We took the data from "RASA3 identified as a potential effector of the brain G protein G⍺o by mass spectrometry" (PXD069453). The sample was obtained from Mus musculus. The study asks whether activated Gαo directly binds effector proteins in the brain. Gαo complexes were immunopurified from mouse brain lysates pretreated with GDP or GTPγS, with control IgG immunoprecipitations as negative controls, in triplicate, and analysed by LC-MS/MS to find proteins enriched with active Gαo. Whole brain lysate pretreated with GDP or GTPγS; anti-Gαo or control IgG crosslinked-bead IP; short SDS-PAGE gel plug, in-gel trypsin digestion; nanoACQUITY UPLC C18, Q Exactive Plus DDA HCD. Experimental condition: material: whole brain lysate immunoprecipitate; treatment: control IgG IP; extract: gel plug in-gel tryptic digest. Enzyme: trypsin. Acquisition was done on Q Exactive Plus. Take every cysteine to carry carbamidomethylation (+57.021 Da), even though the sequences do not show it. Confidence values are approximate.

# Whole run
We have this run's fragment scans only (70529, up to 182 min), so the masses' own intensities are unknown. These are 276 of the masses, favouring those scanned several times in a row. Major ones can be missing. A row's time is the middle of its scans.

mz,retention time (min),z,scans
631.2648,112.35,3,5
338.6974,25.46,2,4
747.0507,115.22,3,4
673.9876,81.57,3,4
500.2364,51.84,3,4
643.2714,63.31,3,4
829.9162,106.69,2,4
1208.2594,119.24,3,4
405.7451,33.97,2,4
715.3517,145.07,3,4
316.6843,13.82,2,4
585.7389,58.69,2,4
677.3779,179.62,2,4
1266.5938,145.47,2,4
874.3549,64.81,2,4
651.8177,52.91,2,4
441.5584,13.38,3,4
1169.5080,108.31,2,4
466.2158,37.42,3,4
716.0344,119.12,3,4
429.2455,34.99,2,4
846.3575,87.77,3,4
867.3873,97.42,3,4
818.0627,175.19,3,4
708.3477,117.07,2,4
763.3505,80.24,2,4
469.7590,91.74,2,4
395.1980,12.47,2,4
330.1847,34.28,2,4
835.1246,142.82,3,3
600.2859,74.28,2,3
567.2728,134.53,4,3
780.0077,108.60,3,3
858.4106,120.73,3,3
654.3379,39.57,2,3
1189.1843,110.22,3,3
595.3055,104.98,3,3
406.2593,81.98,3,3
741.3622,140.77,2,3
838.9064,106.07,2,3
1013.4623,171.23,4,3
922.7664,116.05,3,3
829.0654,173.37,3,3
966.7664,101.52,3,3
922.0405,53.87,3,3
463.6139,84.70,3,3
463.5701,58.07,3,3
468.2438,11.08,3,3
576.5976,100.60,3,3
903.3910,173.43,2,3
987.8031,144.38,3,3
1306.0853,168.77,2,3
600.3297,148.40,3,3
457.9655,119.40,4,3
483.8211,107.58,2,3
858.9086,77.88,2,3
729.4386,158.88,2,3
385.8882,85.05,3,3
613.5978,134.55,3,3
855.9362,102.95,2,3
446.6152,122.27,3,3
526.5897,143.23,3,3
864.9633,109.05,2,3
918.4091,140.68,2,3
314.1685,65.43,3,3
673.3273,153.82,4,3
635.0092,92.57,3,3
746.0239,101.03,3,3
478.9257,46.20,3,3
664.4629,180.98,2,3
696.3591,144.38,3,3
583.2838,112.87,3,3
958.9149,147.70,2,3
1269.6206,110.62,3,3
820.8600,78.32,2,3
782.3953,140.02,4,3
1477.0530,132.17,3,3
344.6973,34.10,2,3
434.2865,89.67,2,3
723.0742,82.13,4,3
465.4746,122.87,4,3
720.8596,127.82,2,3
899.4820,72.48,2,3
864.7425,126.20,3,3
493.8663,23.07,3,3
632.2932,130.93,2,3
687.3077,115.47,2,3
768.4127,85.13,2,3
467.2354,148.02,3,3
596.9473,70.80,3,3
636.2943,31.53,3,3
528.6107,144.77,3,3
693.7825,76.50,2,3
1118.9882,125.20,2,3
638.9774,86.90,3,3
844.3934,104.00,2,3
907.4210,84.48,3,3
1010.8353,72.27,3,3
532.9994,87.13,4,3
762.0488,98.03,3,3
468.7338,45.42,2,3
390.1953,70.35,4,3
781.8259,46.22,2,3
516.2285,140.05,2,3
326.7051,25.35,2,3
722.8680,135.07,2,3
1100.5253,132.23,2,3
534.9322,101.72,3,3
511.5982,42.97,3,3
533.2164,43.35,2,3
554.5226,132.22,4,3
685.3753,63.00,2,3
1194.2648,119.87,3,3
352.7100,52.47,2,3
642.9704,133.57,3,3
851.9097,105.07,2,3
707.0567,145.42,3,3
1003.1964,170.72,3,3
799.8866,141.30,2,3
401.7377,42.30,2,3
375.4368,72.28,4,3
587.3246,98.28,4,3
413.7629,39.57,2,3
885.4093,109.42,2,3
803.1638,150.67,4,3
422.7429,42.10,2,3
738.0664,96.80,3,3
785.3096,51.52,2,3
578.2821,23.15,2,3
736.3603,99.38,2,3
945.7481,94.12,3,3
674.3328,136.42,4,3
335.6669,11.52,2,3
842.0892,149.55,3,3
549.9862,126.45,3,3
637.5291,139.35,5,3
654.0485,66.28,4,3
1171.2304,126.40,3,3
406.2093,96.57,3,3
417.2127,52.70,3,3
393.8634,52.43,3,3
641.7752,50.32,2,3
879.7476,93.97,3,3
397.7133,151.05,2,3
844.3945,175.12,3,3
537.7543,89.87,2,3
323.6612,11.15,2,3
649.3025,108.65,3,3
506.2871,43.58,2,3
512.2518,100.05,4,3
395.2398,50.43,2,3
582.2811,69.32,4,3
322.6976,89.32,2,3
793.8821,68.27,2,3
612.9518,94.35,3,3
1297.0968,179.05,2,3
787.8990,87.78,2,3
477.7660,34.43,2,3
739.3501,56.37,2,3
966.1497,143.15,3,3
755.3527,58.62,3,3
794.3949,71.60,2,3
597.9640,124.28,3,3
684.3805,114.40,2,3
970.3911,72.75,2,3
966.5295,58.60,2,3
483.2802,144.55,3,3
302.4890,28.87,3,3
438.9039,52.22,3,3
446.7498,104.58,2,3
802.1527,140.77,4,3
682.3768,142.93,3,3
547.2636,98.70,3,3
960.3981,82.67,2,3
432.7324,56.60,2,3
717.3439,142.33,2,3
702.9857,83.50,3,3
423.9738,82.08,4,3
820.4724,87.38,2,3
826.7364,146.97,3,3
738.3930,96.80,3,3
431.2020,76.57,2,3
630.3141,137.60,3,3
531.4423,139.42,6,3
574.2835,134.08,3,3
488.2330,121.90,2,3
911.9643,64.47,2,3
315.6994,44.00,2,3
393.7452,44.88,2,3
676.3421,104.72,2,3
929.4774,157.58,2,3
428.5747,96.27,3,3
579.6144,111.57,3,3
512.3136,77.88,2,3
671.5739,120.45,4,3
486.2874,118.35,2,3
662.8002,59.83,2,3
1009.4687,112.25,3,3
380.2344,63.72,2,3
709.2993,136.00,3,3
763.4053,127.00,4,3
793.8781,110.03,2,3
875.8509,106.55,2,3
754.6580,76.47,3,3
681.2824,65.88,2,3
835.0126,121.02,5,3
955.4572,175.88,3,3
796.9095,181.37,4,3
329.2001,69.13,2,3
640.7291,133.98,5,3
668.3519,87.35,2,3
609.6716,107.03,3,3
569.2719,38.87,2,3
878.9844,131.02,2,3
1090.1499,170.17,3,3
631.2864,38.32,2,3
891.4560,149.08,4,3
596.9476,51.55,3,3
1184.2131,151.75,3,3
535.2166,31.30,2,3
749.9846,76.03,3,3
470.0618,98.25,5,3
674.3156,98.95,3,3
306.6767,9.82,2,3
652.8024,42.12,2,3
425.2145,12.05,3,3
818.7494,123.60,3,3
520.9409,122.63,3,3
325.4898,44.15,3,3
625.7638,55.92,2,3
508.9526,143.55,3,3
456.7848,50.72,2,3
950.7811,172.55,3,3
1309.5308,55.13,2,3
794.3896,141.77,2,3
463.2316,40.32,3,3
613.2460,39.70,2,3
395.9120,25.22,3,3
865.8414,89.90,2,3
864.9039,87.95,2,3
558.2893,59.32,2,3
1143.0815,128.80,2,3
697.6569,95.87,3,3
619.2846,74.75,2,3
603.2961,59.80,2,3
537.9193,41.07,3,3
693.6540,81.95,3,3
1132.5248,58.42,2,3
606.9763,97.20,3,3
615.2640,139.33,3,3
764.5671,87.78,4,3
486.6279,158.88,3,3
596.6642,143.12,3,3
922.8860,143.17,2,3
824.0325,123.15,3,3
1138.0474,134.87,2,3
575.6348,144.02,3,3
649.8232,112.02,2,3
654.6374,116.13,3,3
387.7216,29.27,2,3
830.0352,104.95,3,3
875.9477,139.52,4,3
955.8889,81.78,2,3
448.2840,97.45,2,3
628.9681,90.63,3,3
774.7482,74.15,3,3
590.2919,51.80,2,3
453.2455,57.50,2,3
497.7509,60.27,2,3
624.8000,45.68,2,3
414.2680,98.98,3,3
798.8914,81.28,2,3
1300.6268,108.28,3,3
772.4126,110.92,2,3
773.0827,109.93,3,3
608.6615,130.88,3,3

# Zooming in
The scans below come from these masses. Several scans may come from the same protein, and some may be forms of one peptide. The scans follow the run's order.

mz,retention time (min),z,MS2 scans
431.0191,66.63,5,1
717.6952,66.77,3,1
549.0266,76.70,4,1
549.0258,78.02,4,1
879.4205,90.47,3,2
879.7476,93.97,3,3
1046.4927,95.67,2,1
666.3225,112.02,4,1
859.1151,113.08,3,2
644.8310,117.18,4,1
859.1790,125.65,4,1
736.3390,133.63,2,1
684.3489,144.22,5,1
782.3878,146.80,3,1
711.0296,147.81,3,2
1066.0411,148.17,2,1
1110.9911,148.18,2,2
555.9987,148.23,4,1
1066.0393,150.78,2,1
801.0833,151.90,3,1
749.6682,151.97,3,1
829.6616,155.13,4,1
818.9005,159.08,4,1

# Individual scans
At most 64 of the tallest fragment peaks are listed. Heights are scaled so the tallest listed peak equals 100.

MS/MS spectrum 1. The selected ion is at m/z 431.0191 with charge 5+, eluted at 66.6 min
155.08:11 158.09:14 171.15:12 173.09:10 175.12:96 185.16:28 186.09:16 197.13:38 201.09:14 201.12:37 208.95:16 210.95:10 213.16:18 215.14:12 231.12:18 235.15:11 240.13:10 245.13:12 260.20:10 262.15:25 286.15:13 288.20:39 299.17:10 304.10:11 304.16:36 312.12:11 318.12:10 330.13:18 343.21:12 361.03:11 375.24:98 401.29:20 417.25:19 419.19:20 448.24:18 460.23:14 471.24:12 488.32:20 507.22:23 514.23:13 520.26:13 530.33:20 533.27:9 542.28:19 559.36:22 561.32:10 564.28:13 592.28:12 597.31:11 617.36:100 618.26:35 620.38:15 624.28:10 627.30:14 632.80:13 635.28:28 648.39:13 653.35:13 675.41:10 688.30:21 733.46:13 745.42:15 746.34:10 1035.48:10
Fragment matches: 175.12 [y1], 262.15 [y2], 375.24 [y3], 488.32 [y4], 559.36 [y5], 201.09 [b2], 330.13 [b3], 158.09 [y1-NH3], 245.13 [y2-NH3], 312.12 [b3-H2O], 1035.48 [b9-H2O], 624.28 [b11-H2O^2+], 688.30 [b12-H2O^2+], 173.09 [a2]
Match: EAEKLESEHPDQAQAILSR
Estimated probability: 90%
Source protein: Spectrin beta chain, non-erythrocytic 1 (Sptbn1, Q62261)

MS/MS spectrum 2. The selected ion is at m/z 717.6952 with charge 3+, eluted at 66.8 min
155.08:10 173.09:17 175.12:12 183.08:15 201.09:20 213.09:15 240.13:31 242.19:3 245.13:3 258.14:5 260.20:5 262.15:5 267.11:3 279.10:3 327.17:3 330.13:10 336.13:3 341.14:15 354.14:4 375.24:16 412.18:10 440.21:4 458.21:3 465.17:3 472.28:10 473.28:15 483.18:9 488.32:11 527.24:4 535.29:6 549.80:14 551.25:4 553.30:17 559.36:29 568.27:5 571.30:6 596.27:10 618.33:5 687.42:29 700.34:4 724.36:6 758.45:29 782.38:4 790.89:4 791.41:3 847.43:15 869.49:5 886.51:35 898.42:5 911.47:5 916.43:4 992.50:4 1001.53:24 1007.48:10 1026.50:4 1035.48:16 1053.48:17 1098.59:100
Same neutral mass as scan 1, at another charge and at about the same time. Shared peaks include scan 1's b2, b3, y1, y2, y3, y4 and y5.
Fragment matches: 175.12 [y1], 262.15 [y2], 375.24 [y3], 488.32 [y4], 559.36 [y5], 687.42 [y6], 758.45 [y7], 886.51 [y8], 1001.53 [y9], 1098.59 [y10], 549.80 [y10^2+], 618.33 [y11^2+], 790.89 [y14^2+], 847.43 [y15^2+], 911.47 [y16^2+], 201.09 [b2], 330.13 [b3], 571.30 [b5], 916.43 [b8], 1053.48 [b9], 527.24 [b9^2+], 245.13 [y2-NH3], 869.49 [y8-NH3], 782.38 [y14-NH3^2+], 183.08 [b2-H2O], 440.21 [b4-H2O], 553.30 [b5-H2O], 898.42 [b8-H2O], 1035.48 [b9-H2O], 173.09 [a2], 213.09 [PD internal], 240.13 [EK-H2O internal], 242.19 [KL internal], 258.14 [EK internal], 267.11 [EH internal], 336.13 [SEH-H2O internal], 341.14 [PDQ internal], 354.14 [SEH internal], 412.18 [PDQA internal], 483.18 [ESEH internal]
Match: EAEKLESEHPDQAQAILSR
Estimated probability: 99%
Source protein: Spectrin beta chain, non-erythrocytic 1 (Sptbn1, Q62261)

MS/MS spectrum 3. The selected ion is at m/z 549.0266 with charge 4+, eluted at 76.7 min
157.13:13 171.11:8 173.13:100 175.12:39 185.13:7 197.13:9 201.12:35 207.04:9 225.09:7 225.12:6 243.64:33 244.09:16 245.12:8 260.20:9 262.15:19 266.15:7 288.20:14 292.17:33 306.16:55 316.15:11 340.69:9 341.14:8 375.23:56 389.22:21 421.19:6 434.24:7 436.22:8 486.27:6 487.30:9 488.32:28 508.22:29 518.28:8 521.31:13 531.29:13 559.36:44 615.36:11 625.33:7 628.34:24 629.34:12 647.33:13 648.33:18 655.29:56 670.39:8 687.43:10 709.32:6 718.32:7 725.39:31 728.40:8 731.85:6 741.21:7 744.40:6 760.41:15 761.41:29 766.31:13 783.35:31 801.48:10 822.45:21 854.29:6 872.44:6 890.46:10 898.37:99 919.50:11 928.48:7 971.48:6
Fragment matches: 175.12 [y1], 262.15 [y2], 375.23 [y3], 488.32 [y4], 559.36 [y5], 718.32 [b12^2+], 245.12 [y2-NH3], 670.39 [y6-NH3], 225.09 [b2-H2O], 709.32 [b12-H2O^2+]
Match: (ac)-EAEKLESEHPDQAQAILSR
Estimated probability: 35%
Source protein: Spectrin beta chain, non-erythrocytic 1 (Sptbn1, Q62261), if the peptide is right

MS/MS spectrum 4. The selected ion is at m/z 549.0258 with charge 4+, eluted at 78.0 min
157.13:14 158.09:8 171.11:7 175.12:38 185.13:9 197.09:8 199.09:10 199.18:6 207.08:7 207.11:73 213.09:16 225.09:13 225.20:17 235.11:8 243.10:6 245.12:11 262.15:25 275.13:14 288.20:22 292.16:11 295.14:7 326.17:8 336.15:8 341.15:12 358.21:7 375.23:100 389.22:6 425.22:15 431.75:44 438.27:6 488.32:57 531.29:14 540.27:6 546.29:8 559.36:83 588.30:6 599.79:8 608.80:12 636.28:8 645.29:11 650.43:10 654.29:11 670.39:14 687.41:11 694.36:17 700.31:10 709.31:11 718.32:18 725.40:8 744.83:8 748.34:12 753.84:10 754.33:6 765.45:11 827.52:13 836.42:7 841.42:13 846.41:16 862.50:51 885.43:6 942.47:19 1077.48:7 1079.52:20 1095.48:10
Compared with scan 2, the neutral mass is about 42.01 Da heavier. The peaks in common include that scan's y1, y2, y3, y4, y5 and y6. Moved by the same mass: that scan's b2 to 243.10.
Fragment matches: 175.12 [y1], 262.15 [y2], 375.23 [y3], 488.32 [y4], 559.36 [y5], 687.41 [y6], 243.10 [b2], 654.29 [b11^2+], 718.32 [b12^2+], 753.84 [b13^2+], 158.09 [y1-NH3], 245.12 [y2-NH3], 358.21 [y3-NH3], 670.39 [y6-NH3], 225.09 [b2-H2O], 1077.48 [b9-H2O], 645.29 [b11-H2O^2+], 709.31 [b12-H2O^2+], 744.83 [b13-H2O^2+], 157.13 [AI-CO internal], 185.13 [AI internal], 213.09 [PD internal], 341.15 [PDQ internal]
Match: (ac)-EAEKLESEHPDQAQAILSR
Estimated probability: 85%
Source protein: Spectrin beta chain, non-erythrocytic 1 (Sptbn1, Q62261)

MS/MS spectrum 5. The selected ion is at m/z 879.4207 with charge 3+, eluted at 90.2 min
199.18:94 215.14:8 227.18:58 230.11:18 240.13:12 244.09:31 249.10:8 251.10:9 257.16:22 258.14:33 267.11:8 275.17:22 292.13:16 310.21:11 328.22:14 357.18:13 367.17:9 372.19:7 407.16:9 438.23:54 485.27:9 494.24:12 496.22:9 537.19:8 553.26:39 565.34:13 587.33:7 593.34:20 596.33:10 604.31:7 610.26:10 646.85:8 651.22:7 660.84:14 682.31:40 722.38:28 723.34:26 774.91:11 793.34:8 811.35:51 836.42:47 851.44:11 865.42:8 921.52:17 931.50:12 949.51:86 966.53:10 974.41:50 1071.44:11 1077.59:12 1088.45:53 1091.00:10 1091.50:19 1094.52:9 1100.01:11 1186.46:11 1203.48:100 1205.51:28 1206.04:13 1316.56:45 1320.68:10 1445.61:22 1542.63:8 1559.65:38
Fragment matches: 275.17 [y2], 438.23 [y3], 553.26 [y4], 682.31 [y5], 811.35 [y6], 974.41 [y7], 1088.45 [y8], 1203.48 [y9], 1316.56 [y10], 1445.61 [y11], 1559.65 [y12], 1091.00 [y17^2+], 227.18 [b2], 328.22 [b3], 593.34 [b5], 722.38 [b6], 836.42 [b7], 949.51 [b8], 1077.59 [b9], 596.33 [b10^2+], 1320.68 [b11], 660.84 [b11^2+], 774.91 [b13^2+], 1100.01 [b18^2+], 257.16 [y2-H2O], 258.14 [y2-NH3], 793.34 [y6-H2O], 1071.44 [y8-NH3], 1186.46 [y9-NH3], 1542.63 [y12-NH3], 310.21 [b3-H2O], 931.50 [b8-H2O], 587.33 [b10-H2O^2+], 1091.50 [b18-NH3^2+], 199.18 [a2], 565.34 [a5], 921.52 [a8], 215.14 [LT internal], 230.11 [TQ internal], 244.09 [EN internal], 249.10 [HE-H2O internal], 267.11 [HE internal], 292.13 [YQ internal], 357.18 [ENI internal], 367.17 [TQH internal], 372.19 [KNE internal], 407.16 [NYE internal], 485.27 [ENIK internal], 494.24 [HENI internal], 496.22 [TQHE internal], 537.19 [YEED internal]
Match: LLTQHENIKNEIDNYEEDYQK
Estimated probability: 99%
Source protein: Spectrin beta chain, non-erythrocytic 1 (Sptbn1, Q62261)

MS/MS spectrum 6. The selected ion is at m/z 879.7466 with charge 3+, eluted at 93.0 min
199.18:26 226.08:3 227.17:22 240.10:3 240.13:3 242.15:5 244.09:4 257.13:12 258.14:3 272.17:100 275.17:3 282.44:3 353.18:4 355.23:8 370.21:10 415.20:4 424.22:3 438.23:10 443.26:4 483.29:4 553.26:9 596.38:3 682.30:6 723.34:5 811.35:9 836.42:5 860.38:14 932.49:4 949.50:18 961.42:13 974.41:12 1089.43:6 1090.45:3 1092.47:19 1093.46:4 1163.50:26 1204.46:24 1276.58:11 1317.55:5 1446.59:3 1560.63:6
Compared with scan 5, the neutral mass is about 0.98 Da heavier. Shared peaks include scan 5's b7, b8, y2, y3, y4, y5, y6 and y7. Shifted by that mass: that scan's y8 to 1089.43, y9 to 1204.46, y10 to 1317.55, y11 to 1446.59, y12 to 1560.63.
Fragment matches: 275.17 [y2], 438.23 [y3], 553.26 [y4], 682.30 [y5], 811.35 [y6], 974.41 [y7], 1089.43 [y8], 1204.46 [y9], 1317.55 [y10], 1446.59 [y11], 1560.63 [y12], 227.17 [b2], 836.42 [b7], 949.50 [b8], 258.14 [y2-NH3], 353.18 [b6-NH3^2+], 932.49 [b8-NH3], 199.18 [a2]
Match: LLTQHENIKNEIDN(deam)YEEDYQK
Estimated probability: 99%
Source protein: Spectrin beta chain, non-erythrocytic 1 (Sptbn1, Q62261)

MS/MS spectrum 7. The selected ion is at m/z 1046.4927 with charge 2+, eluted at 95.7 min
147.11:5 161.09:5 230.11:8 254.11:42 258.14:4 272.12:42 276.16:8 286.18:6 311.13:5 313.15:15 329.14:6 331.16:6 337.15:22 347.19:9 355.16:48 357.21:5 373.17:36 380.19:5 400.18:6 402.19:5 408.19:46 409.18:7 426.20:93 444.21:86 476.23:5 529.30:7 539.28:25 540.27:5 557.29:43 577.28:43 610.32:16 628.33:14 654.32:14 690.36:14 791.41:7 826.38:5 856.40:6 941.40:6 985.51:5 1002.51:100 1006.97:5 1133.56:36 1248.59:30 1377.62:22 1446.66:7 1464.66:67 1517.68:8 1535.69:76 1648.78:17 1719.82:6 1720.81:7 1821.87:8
Fragment matches: 147.11 [y1], 276.16 [y2], 347.19 [y3], 476.23 [y4], 577.28 [y5], 690.36 [y6], 791.41 [y7], 1002.51 [y9], 1133.56 [y10], 1248.59 [y11], 1377.62 [y12], 1464.66 [y13], 1535.69 [y14], 1648.78 [y15], 1719.82 [y16], 272.12 [b2], 373.17 [b3], 444.21 [b4], 557.29 [b5], 628.33 [b6], 258.14 [y2-H2O], 1517.68 [y14-H2O], 254.11 [b2-H2O], 355.16 [b3-H2O], 426.20 [b4-H2O], 539.28 [b5-H2O], 610.32 [b6-H2O], 826.38 [b8-H2O], 529.30 [a5], 230.11 [QT internal], 286.18 [TAI internal], 313.15 [PNT internal], 1720.81 [y16 isotope]
Match: (ac)-TQTAIASEDMPNTLTEAEK
Estimated probability: 90%
Source protein: Spectrin beta chain, non-erythrocytic 1 (Sptbn1, Q62261)

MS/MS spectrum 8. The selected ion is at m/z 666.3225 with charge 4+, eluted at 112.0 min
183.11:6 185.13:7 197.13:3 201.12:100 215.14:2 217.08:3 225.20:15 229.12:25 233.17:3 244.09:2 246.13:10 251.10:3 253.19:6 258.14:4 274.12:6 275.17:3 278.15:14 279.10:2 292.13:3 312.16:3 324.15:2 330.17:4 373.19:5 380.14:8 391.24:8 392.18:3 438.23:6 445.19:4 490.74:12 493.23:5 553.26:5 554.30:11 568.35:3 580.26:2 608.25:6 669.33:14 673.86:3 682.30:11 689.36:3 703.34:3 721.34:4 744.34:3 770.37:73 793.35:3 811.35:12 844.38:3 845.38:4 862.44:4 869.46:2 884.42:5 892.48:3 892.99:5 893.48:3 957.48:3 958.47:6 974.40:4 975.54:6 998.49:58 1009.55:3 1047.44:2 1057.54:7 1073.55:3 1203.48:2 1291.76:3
Against scan 5, this peptide measures about 26.02 Da heavier. Shared peaks include that scan's y2, y3, y4, y5, y6 and y9. Moved by the same mass, divided by the ion's charge: that scan's b2 to 253.19, b7 to 862.44, b11^2+ to 673.86.
Fragment matches: 275.17 [y2], 438.23 [y3], 553.26 [y4], 682.30 [y5], 811.35 [y6], 1203.48 [y9], 844.38 [y13^2+], 253.19 [b2], 862.44 [b7], 673.86 [b11^2+], 258.14 [y2-NH3], 793.35 [y6-H2O], 225.20 [a2]
Match: (+26)-LLTQHENIKNEIDNYEEDYQK
Estimated probability: 70%
Source protein: Spectrin beta chain, non-erythrocytic 1 (Sptbn1, Q62261), if the peptide is right

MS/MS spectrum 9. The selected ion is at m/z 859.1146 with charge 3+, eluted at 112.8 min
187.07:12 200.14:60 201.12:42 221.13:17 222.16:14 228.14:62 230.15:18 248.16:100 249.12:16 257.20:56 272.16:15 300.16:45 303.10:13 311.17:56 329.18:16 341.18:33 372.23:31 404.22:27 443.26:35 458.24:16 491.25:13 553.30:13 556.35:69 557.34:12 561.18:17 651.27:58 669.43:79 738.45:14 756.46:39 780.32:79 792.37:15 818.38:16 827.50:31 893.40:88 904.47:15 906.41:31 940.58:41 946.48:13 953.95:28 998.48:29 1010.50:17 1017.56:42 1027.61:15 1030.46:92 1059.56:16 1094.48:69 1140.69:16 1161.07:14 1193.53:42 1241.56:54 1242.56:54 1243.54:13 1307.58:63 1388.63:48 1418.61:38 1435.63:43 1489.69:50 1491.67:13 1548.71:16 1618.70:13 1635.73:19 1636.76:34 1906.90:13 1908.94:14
Fragment matches: 248.16 [y2], 491.25 [y4], 651.27 [y5], 780.32 [y6], 893.40 [y7], 1030.46 [y8], 1193.53 [y9], 1307.58 [y10], 1435.63 [y11], 1548.71 [y12], 1635.73 [y13], 818.38 [y13^2+], 1906.90 [y16], 953.95 [y16^2+], 1010.50 [y17^2+], 257.20 [b2], 372.23 [b3], 443.26 [b4], 556.35 [b5], 669.43 [b6], 756.46 [b7], 827.50 [b8], 940.58 [b9], 1027.61 [b10], 1140.69 [b11], 230.15 [y2-H2O], 1418.61 [y11-NH3], 1618.70 [y13-NH3], 738.45 [b7-H2O], 187.07 [DA internal], 201.12 [LS internal], 272.16 [LSA internal], 300.16 [DAL internal], 311.17 [SIQ-H2O internal], 329.18 [SIQ internal]
Match: KKDALLSALSIQNYHLECNETK
Estimated probability: 99%
Source protein: Spectrin beta chain, non-erythrocytic 1 (Sptbn1, Q62261)

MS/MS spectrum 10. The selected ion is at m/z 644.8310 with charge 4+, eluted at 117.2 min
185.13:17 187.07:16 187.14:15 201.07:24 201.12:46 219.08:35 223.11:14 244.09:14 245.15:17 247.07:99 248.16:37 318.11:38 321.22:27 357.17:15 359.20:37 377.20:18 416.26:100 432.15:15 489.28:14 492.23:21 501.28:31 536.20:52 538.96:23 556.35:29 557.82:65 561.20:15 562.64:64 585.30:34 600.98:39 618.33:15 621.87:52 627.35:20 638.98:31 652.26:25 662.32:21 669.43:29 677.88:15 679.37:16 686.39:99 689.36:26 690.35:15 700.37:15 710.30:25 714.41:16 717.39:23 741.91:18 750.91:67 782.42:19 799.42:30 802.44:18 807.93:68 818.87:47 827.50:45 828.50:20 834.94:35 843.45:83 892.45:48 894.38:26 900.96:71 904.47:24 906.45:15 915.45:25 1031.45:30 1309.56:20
Compared with scan 9, the neutral mass is about 0.97 Da heavier. Recurring here: scan 9's b5, b6, b8 and y2. Shifted by that mass, divided by the ion's charge: that scan's y4 to 492.23, y7 to 894.38, y8 to 1031.45, y13^2+ to 818.87.
Fragment matches: 248.16 [y2], 377.20 [y3], 492.23 [y4], 652.26 [y5], 894.38 [y7], 1031.45 [y8], 818.87 [y13^2+], 556.35 [b5], 669.43 [b6], 827.50 [b8], 359.20 [y3-H2O], 710.30 [y11-NH3^2+]
Match: KKDALLSALSIQNYHLECN(deam)ETK
Estimated probability: 90%
Source protein: Spectrin beta chain, non-erythrocytic 1 (Sptbn1, Q62261)

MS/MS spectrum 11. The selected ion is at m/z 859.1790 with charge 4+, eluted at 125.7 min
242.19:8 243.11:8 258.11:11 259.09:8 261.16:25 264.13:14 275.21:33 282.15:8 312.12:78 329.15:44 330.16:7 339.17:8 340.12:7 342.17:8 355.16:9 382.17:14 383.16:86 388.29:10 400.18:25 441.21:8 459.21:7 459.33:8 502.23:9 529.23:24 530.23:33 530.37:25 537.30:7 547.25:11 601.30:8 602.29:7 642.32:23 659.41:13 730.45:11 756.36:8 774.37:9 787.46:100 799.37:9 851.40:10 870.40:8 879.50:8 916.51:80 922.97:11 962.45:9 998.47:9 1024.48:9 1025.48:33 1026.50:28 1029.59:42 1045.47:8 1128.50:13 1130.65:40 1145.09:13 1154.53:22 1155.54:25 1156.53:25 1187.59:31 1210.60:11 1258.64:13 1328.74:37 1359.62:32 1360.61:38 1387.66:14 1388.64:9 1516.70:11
Fragment matches: 275.21 [y2], 388.29 [y3], 459.33 [y4], 530.37 [y5], 659.41 [y6], 730.45 [y7], 787.46 [y8], 916.51 [y9], 1029.59 [y10], 1130.65 [y11], 1328.74 [y13], 1145.09 [y21^2+], 329.15 [b3], 400.18 [b4], 547.25 [b5], 774.37 [b7], 312.12 [b3-NH3], 382.17 [b4-H2O], 383.16 [b4-NH3], 529.23 [b5-H2O], 530.23 [b5-NH3], 642.32 [b6-H2O], 756.36 [b7-H2O], 870.40 [b8-H2O], 998.47 [b9-H2O], 1128.50 [b10-NH3], 242.19 [IK internal], 243.11 [NQ internal], 258.11 [QE internal], 342.17 [LNN internal]
Match: QAEAFLNNQEYVLAHTEM(ox)PTTLEGAEAAIKK
Estimated probability: 99%
Source protein: Spectrin beta chain, non-erythrocytic 1 (Sptbn1, Q62261)

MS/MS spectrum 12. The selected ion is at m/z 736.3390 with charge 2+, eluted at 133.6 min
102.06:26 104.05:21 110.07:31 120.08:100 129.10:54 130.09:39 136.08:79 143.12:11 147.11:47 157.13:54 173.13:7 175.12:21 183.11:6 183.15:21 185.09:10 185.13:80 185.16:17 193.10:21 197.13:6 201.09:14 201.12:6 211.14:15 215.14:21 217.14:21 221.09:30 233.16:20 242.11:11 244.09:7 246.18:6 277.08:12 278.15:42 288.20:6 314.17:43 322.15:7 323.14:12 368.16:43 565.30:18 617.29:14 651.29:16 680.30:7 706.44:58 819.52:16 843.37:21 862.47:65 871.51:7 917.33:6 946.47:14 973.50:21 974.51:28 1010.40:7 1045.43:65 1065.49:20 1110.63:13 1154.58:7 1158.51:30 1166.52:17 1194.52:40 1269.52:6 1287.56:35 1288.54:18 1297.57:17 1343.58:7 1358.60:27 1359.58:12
Fragment matches: 147.11 [y1], 278.15 [y2], 1045.43 [y8], 1158.51 [y9], 1287.56 [y10], 1358.60 [y11], 185.13 [b2], 314.17 [b3], 651.29 [b6], 1065.49 [b9], 1194.52 [b10], 129.10 [y1-H2O], 130.09 [y1-NH3], 157.13 [a2], 102.06 [immonium E], 104.05 [immonium M]
Match: LAEISDVWEEMK and a sodium ion in place of a proton (+21.982 Da), position not fixed by the fragments
Estimated probability: 90%
Source protein: Spectrin beta chain, non-erythrocytic 1 (Sptbn1, Q62261)

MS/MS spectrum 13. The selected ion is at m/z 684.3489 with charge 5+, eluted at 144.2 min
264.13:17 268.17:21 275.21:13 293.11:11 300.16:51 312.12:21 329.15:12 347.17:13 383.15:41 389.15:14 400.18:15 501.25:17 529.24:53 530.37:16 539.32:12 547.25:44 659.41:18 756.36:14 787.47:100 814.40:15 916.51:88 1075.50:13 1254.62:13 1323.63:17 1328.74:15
Relative to scan 11, the neutral mass is about 15.98 Da lighter. The peaks in common include that scan's b4, b5, y2, y5, y6, y8, y9 and y13.
Fragment matches: 275.21 [y2], 530.37 [y5], 659.41 [y6], 787.47 [y8], 916.51 [y9], 1328.74 [y13], 329.15 [b3], 400.18 [b4], 547.25 [b5], 312.12 [b3-NH3], 383.15 [b4-NH3], 529.24 [b5-H2O], 756.36 [b7-H2O], 293.11 [EY internal], 300.16 [PTT internal]
Match: QAEAFLNNQEYVLAHTEMPTTLEGAEAAIKK
Estimated probability: 90%
Source protein: Spectrin beta chain, non-erythrocytic 1 (Sptbn1, Q62261)

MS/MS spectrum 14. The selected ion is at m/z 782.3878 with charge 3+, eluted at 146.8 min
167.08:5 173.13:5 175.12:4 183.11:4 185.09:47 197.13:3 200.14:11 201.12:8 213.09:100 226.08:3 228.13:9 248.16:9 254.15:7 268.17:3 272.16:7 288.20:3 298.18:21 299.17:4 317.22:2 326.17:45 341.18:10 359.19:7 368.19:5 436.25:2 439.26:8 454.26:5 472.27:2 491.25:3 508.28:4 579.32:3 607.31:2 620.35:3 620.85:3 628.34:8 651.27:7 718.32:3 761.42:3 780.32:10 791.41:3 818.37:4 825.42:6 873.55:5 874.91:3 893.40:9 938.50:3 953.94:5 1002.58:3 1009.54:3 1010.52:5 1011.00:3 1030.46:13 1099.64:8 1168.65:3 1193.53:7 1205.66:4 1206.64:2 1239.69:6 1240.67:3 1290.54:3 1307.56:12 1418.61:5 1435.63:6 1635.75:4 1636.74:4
Compared with scan 9, this peptide measures about 230.18 Da lighter. Recurring here: scan 9's y7, y8, y9, y10, y11, y13, y13^2+ and y16^2+. Moved by the same mass: scan 9's b5 to 326.17 (b3 here), b6 to 439.26 (b4 here).
Fragment matches: 248.16 [y2], 491.25 [y4], 651.27 [y5], 780.32 [y6], 893.40 [y7], 1030.46 [y8], 1193.53 [y9], 1307.56 [y10], 1435.63 [y11], 718.32 [y11^2+], 1635.75 [y13], 818.37 [y13^2+], 874.91 [y14^2+], 953.94 [y16^2+], 213.09 [b2], 326.17 [b3], 439.26 [b4], 359.19 [y3-H2O], 1290.54 [y10-NH3], 1418.61 [y11-NH3], 508.28 [b5-H2O], 579.32 [b6-H2O], 185.09 [a2], 298.18 [a3], 173.13 [LS-CO internal], 183.11 [LS-H2O internal], 201.12 [LS internal], 254.15 [LSA-H2O internal], 272.16 [LSA internal]
Match: (+26)-DALLSALSIQNYHLECNETK
Estimated probability: 90%
Source protein: Spectrin beta chain, non-erythrocytic 1 (Sptbn1, Q62261)

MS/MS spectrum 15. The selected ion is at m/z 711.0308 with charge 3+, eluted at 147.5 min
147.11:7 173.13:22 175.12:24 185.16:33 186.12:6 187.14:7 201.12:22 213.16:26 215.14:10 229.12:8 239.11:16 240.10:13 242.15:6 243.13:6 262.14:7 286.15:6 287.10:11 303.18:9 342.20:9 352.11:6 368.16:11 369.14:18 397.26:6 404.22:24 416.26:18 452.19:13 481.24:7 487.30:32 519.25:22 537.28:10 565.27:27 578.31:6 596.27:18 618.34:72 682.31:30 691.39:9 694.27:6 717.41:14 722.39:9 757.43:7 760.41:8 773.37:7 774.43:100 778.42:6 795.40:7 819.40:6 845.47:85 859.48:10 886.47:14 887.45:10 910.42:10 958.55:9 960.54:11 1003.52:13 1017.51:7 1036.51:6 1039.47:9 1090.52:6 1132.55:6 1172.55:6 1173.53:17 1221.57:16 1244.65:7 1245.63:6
Fragment matches: 175.12 [y1], 303.18 [y2], 416.26 [y3], 487.30 [y4], 618.34 [y5], 717.41 [y6], 774.43 [y7], 845.47 [y8], 958.55 [y9], 1244.65 [y12], 213.16 [b2], 342.20 [b3], 773.37 [b7], 1172.55 [b11], 286.15 [y2-NH3], 185.16 [a2], 201.12 [DL-CO internal], 215.14 [IE-CO internal], 229.12 [DL internal], 242.15 [LQ internal], 243.13 [IE internal], 287.10 [GND internal]
Match: VIESTQDLGNDLAGVMALQR as its M+1 isotope
Estimated probability: 65%
Could also be: VIESTQDLGN(deam)DLAGVMALQR (20%)
Source protein: Spectrin beta chain, non-erythrocytic 1 (Sptbn1, Q62261)

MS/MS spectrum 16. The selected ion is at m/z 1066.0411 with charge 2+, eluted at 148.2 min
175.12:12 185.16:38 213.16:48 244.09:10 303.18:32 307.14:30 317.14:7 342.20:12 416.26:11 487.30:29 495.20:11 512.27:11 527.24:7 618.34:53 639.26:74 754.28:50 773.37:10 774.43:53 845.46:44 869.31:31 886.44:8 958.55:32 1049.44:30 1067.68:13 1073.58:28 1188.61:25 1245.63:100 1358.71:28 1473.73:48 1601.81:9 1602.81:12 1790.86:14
Fragment matches: 175.12 [y1], 303.18 [y2], 416.26 [y3], 487.30 [y4], 618.34 [y5], 774.43 [y7], 845.46 [y8], 958.55 [y9], 1073.58 [y10], 1188.61 [y11], 1245.63 [y12], 1358.71 [y13], 1473.73 [y14], 1601.81 [y15], 213.16 [b2], 342.20 [b3], 773.37 [b7], 886.44 [b8], 512.27 [b5-H2O], 185.16 [a2], 244.09 [QD internal], 317.14 [STQ internal], 1602.81 [y15 isotope]
Match: VIESTQDLGN(deam)DLAGVMALQR
Estimated probability: 99%
Source protein: Spectrin beta chain, non-erythrocytic 1 (Sptbn1, Q62261)

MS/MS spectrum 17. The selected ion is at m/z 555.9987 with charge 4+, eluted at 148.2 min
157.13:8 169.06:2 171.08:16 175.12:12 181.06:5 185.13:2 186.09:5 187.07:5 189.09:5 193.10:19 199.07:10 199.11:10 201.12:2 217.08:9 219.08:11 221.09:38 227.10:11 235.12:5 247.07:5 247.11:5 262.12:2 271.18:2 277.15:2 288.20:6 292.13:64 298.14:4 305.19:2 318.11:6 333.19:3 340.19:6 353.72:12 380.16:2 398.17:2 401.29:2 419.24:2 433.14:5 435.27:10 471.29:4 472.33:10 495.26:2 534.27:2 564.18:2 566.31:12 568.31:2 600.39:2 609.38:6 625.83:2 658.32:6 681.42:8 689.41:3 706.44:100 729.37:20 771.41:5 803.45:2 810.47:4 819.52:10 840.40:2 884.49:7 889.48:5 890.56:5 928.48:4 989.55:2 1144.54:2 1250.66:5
Fragment matches: 175.12 [y1], 288.20 [y2], 435.27 [y3], 566.31 [y4], 729.37 [y5], 928.48 [y7], 1144.54 [y9], 247.07 [b2], 433.14 [b4], 564.18 [b5], 271.18 [y2-NH3], 840.40 [y6-NH3], 219.08 [a2]
Match: DMGEMVTQGQTDAQYMFLR
Estimated probability: 99%
Source protein: Spectrin beta chain, non-erythrocytic 1 (Sptbn1, Q62261)

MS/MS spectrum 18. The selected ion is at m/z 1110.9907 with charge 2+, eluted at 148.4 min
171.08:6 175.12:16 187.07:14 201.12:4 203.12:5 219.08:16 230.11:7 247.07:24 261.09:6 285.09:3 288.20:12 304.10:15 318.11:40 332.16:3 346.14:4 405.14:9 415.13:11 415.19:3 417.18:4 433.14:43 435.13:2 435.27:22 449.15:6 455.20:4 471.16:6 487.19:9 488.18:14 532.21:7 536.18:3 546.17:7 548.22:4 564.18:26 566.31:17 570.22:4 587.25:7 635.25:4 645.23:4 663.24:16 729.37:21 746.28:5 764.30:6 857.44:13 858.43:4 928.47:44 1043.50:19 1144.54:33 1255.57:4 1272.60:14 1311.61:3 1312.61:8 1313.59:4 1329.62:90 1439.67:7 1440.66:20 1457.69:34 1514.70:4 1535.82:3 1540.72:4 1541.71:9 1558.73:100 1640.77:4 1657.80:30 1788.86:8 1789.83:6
The same neutral mass as scan 17, at another charge and at about the same time. The peaks in common include scan 17's b5, y1, y2, y3, y4, y5, y7 and y9.
Fragment matches: 175.12 [y1], 288.20 [y2], 435.27 [y3], 566.31 [y4], 729.37 [y5], 857.44 [y6], 928.47 [y7], 1043.50 [y8], 1144.54 [y9], 1272.60 [y10], 1329.62 [y11], 1457.69 [y12], 1558.73 [y13], 1657.80 [y14], 1788.86 [y15], 247.07 [b2], 304.10 [b3], 433.14 [b4], 564.18 [b5], 663.24 [b6], 764.30 [b7], 1255.57 [y10-NH3], 1311.61 [y11-H2O], 1312.61 [y11-NH3], 1439.67 [y12-H2O], 1440.66 [y12-NH3], 1540.72 [y13-H2O], 1541.71 [y13-NH3], 1640.77 [y14-NH3], 415.13 [b4-H2O], 546.17 [b5-H2O], 645.23 [b6-H2O], 746.28 [b7-H2O], 219.08 [a2], 405.14 [a4], 536.18 [a5], 635.25 [a6], 187.07 [GE internal], 201.12 [VT internal], 230.11 [TQ internal], 261.09 [EM internal], 318.11 [MGE internal], 332.16 [MVT internal], 417.18 [GEMV internal], 449.15 [MGEM internal]
Match: DMGEMVTQGQTDAQYMFLR
Estimated probability: 99%
Source protein: Spectrin beta chain, non-erythrocytic 1 (Sptbn1, Q62261)

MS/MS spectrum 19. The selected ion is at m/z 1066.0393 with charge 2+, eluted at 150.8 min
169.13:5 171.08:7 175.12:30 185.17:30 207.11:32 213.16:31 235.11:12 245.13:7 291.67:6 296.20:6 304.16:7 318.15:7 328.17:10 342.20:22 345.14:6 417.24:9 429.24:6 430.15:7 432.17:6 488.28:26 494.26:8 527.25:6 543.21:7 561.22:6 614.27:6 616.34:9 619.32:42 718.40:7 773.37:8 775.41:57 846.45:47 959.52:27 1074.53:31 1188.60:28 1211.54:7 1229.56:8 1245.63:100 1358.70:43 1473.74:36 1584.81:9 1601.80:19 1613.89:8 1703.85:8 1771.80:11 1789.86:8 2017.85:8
Same precursor as scan 16, but 3 min later. A modification may sit on another residue here, which would move the fragments between the two sites. Shared peaks include that scan's b3, b7, y1, y11, y12, y13, y14 and y15.
Fragment matches: 175.12 [y1], 304.16 [y2], 417.24 [y3], 488.28 [y4], 619.32 [y5], 718.40 [y6], 775.41 [y7], 846.45 [y8], 959.52 [y9], 1188.60 [y11], 1245.63 [y12], 1358.70 [y13], 1473.74 [y14], 1601.80 [y15], 1789.86 [y17], 213.16 [b2], 342.20 [b3], 429.24 [b4], 773.37 [b7], 185.17 [a2]
Match: VIESTQDLGNDLAGVMALQ(deam)R
Estimated probability: 99%
Source protein: Spectrin beta chain, non-erythrocytic 1 (Sptbn1, Q62261)

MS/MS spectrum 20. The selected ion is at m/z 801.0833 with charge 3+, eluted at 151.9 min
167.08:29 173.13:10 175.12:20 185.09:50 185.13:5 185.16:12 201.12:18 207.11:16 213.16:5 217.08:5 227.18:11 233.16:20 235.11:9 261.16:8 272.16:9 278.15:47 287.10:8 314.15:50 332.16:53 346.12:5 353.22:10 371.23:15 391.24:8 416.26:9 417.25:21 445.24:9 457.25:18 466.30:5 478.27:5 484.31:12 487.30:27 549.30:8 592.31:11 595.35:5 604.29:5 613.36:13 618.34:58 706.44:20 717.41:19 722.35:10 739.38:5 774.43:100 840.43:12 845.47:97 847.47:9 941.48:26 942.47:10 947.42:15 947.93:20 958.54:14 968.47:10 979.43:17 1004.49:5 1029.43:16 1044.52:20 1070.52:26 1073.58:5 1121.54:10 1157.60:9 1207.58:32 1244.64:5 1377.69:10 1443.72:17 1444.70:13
Against scan 16, the neutral mass is about 270.16 Da heavier. The peaks in common include that scan's y1, y3, y4, y5, y7, y8, y9 and y10.
Fragment matches: 175.12 [y1], 416.26 [y3], 487.30 [y4], 618.34 [y5], 717.41 [y6], 774.43 [y7], 845.47 [y8], 958.54 [y9], 1073.58 [y10], 1244.64 [y12], 272.16 [b2], 371.23 [b3], 484.31 [b4], 613.36 [b5], 1044.52 [b9], 1157.60 [b10], 722.35 [b13^2+], 353.22 [b3-H2O], 466.30 [b4-H2O], 595.35 [b5-H2O], 185.13 [LA internal], 185.16 [VI-CO internal], 213.16 [VI internal], 217.08 [ES internal], 287.10 [GND internal]
Match: (ac)-TKVIESTQDLGNDLAGVMALQR
Estimated probability: 80%
Source protein: Spectrin beta chain, non-erythrocytic 1 (Sptbn1, Q62261), if the peptide is right

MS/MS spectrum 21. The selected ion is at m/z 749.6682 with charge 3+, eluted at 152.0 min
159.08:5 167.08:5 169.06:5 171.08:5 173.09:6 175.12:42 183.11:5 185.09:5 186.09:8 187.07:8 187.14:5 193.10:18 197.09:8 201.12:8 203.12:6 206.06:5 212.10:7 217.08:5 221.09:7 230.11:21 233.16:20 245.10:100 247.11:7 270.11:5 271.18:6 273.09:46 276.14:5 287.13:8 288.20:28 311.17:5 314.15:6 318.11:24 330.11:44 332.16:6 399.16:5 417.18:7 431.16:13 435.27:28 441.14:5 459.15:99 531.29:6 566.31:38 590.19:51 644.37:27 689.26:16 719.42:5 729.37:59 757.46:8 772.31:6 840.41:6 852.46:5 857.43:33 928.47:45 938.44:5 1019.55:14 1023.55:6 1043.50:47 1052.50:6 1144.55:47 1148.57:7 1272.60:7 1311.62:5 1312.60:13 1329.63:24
Against scan 18, this peptide measures about 26.02 Da heavier. Shared peaks include scan 18's y4, y5, y6, y7, y8, y9, y10 and y11. Moved by the same mass: that scan's b2 to 273.09, b3 to 330.11, b4 to 459.15, b5 to 590.19, b6 to 689.26.
Fragment matches: 175.12 [y1], 288.20 [y2], 435.27 [y3], 566.31 [y4], 729.37 [y5], 857.43 [y6], 928.47 [y7], 1043.50 [y8], 1144.55 [y9], 1272.60 [y10], 1329.63 [y11], 273.09 [b2], 330.11 [b3], 459.15 [b4], 590.19 [b5], 689.26 [b6], 271.18 [y2-NH3], 840.41 [y6-NH3], 1311.62 [y11-H2O], 1312.60 [y11-NH3], 441.14 [b4-H2O], 772.31 [b7-H2O], 245.10 [a2], 431.16 [a4], 159.08 [GE-CO internal], 169.06 [GE-H2O internal], 183.11 [VT-H2O internal], 186.09 [QG internal], 187.07 [GE internal], 201.12 [VT internal], 212.10 [TQ-H2O internal], 217.08 [TD internal], 230.11 [TQ internal], 287.13 [TQG internal], 314.15 [QGQ internal], 318.11 [MGE internal], 332.16 [MVT internal], 417.18 [GEMV internal]
Match: (+26)-DMGEMVTQGQTDAQYMFLR
Estimated probability: 90%
Source protein: Spectrin beta chain, non-erythrocytic 1 (Sptbn1, Q62261)

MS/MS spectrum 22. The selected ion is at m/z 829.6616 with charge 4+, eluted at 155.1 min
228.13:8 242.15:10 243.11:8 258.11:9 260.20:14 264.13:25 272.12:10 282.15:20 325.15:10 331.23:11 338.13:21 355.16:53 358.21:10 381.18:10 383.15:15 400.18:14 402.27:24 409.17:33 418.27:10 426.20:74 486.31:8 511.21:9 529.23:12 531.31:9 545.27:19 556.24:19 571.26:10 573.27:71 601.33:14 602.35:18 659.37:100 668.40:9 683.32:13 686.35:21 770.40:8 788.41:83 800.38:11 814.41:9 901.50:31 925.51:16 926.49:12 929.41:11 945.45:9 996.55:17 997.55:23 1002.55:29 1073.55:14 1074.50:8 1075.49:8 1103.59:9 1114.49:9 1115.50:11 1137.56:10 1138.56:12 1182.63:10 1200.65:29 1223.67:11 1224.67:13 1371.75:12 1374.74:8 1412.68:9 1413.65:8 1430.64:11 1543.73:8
Fragment matches: 260.20 [y2], 331.23 [y3], 402.27 [y4], 531.31 [y5], 602.35 [y6], 659.37 [y7], 788.41 [y8], 901.50 [y9], 1002.55 [y10], 1103.59 [y11], 1200.65 [y12], 1137.56 [y21^2+], 355.16 [b3], 426.20 [b4], 573.27 [b5], 686.35 [b6], 770.40 [y8-H2O], 1182.63 [y12-H2O], 338.13 [b3-NH3], 409.17 [b4-NH3], 556.24 [b5-NH3], 228.13 [LN internal], 243.11 [NQ internal], 258.11 [QE internal], 272.12 [AEA internal]
Match: (+26)-QAEAFLNNQEYVLAHTEMPTTLEGAEAAIK
Estimated probability: 90%
Source protein: Spectrin beta chain, non-erythrocytic 1 (Sptbn1, Q62261)

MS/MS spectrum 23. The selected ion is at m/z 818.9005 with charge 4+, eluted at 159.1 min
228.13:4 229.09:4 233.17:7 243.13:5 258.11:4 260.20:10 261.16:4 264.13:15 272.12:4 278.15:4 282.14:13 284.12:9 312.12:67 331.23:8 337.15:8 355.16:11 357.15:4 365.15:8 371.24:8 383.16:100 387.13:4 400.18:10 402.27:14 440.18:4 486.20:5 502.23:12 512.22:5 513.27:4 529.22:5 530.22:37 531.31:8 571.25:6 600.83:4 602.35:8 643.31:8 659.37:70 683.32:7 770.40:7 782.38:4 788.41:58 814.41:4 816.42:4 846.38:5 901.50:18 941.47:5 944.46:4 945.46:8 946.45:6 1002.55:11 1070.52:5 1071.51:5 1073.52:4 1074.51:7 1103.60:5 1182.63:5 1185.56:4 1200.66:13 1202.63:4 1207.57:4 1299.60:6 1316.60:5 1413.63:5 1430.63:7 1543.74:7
Relative to scan 22, the neutral mass is about 43.04 Da lighter. Recurring here: that scan's y5, y6, y7, y8, y9, y10, y11 and y12. Shifted by that mass: that scan's b3 to 312.12, b4 to 383.16, b5 to 530.22, b6 to 643.31.
Fragment matches: 260.20 [y2], 331.23 [y3], 402.27 [y4], 531.31 [y5], 602.35 [y6], 659.37 [y7], 788.41 [y8], 901.50 [y9], 1002.55 [y10], 1103.60 [y11], 1200.66 [y12], 600.83 [y12^2+], 312.12 [b3], 383.16 [b4], 530.22 [b5], 643.31 [b6], 770.40 [y8-H2O], 1182.63 [y12-H2O], 365.15 [b4-H2O], 512.22 [b5-H2O], 284.12 [a3], 355.16 [a4], 502.23 [a5], 228.13 [LN internal], 229.09 [NN internal], 233.17 [FL-CO internal], 243.13 [LE internal], 258.11 [QE internal], 261.16 [FL internal], 272.12 [AEA internal], 357.15 [NNQ internal], 486.20 [NNQE internal]
Match: (pyro)-QAEAFLNNQEYVLAHTEMPTTLEGAEAAIK
Estimated probability: 99%
Source protein: Spectrin beta chain, non-erythrocytic 1 (Sptbn1, Q62261)

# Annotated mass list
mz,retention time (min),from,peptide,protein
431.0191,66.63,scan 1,EAEKLESEHPDQAQAILSR,Sptbn1
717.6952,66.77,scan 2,EAEKLESEHPDQAQAILSR,Sptbn1
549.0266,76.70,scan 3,(ac)-EAEKLESEHPDQAQAILSR (only a guess),"Sptbn1, if the peptide is right"
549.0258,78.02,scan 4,(ac)-EAEKLESEHPDQAQAILSR,Sptbn1
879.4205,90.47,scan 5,LLTQHENIKNEIDNYEEDYQK,Sptbn1
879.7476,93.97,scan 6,LLTQHENIKNEIDN(deam)YEEDYQK,Sptbn1
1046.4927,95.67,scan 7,(ac)-TQTAIASEDMPNTLTEAEK,Sptbn1
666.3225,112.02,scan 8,(+26)-LLTQHENIKNEIDNYEEDYQK (uncertain),"Sptbn1, if the peptide is right"
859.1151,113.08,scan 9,KKDALLSALSIQNYHLECNETK,Sptbn1
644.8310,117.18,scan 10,KKDALLSALSIQNYHLECN(deam)ETK,Sptbn1
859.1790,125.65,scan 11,QAEAFLNNQEYVLAHTEM(ox)PTTLEGAEAAIKK,Sptbn1
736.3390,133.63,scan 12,LAEISDVWEEMK with a sodium ion in place of a proton (+21.982 Da); the site is not settled,Sptbn1
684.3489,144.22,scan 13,QAEAFLNNQEYVLAHTEMPTTLEGAEAAIKK,Sptbn1
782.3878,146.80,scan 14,(+26)-DALLSALSIQNYHLECNETK,Sptbn1
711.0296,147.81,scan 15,VIESTQDLGNDLAGVMALQR as its M+1 isotope (modification uncertain),Sptbn1
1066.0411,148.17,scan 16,VIESTQDLGN(deam)DLAGVMALQR,Sptbn1
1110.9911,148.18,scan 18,DMGEMVTQGQTDAQYMFLR,Sptbn1
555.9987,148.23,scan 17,DMGEMVTQGQTDAQYMFLR,Sptbn1
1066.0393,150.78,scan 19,VIESTQDLGNDLAGVMALQ(deam)R,Sptbn1
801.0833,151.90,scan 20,(ac)-TKVIESTQDLGNDLAGVMALQR (uncertain),"Sptbn1, if the peptide is right"
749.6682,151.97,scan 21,(+26)-DMGEMVTQGQTDAQYMFLR,Sptbn1
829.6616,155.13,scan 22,(+26)-QAEAFLNNQEYVLAHTEMPTTLEGAEAAIK,Sptbn1
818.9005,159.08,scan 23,(pyro)-QAEAFLNNQEYVLAHTEMPTTLEGAEAAIK,Sptbn1

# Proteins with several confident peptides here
- Scans 1, 2, 4, 5, 6, 7, 9, 10, 11, 12, 13, 14, 15, 16, 17, 18, 19, 21, 22 and 23: 10 peptides of Spectrin beta chain, non-erythrocytic 1 (Sptbn1, Q62261). These scans cover residues 947-968, 977-996, 1018-1048, 1081-1120, 1123-1141 and 1180-1210 of its 2363 residues. Scans 3, 8 and 20 may belong here too.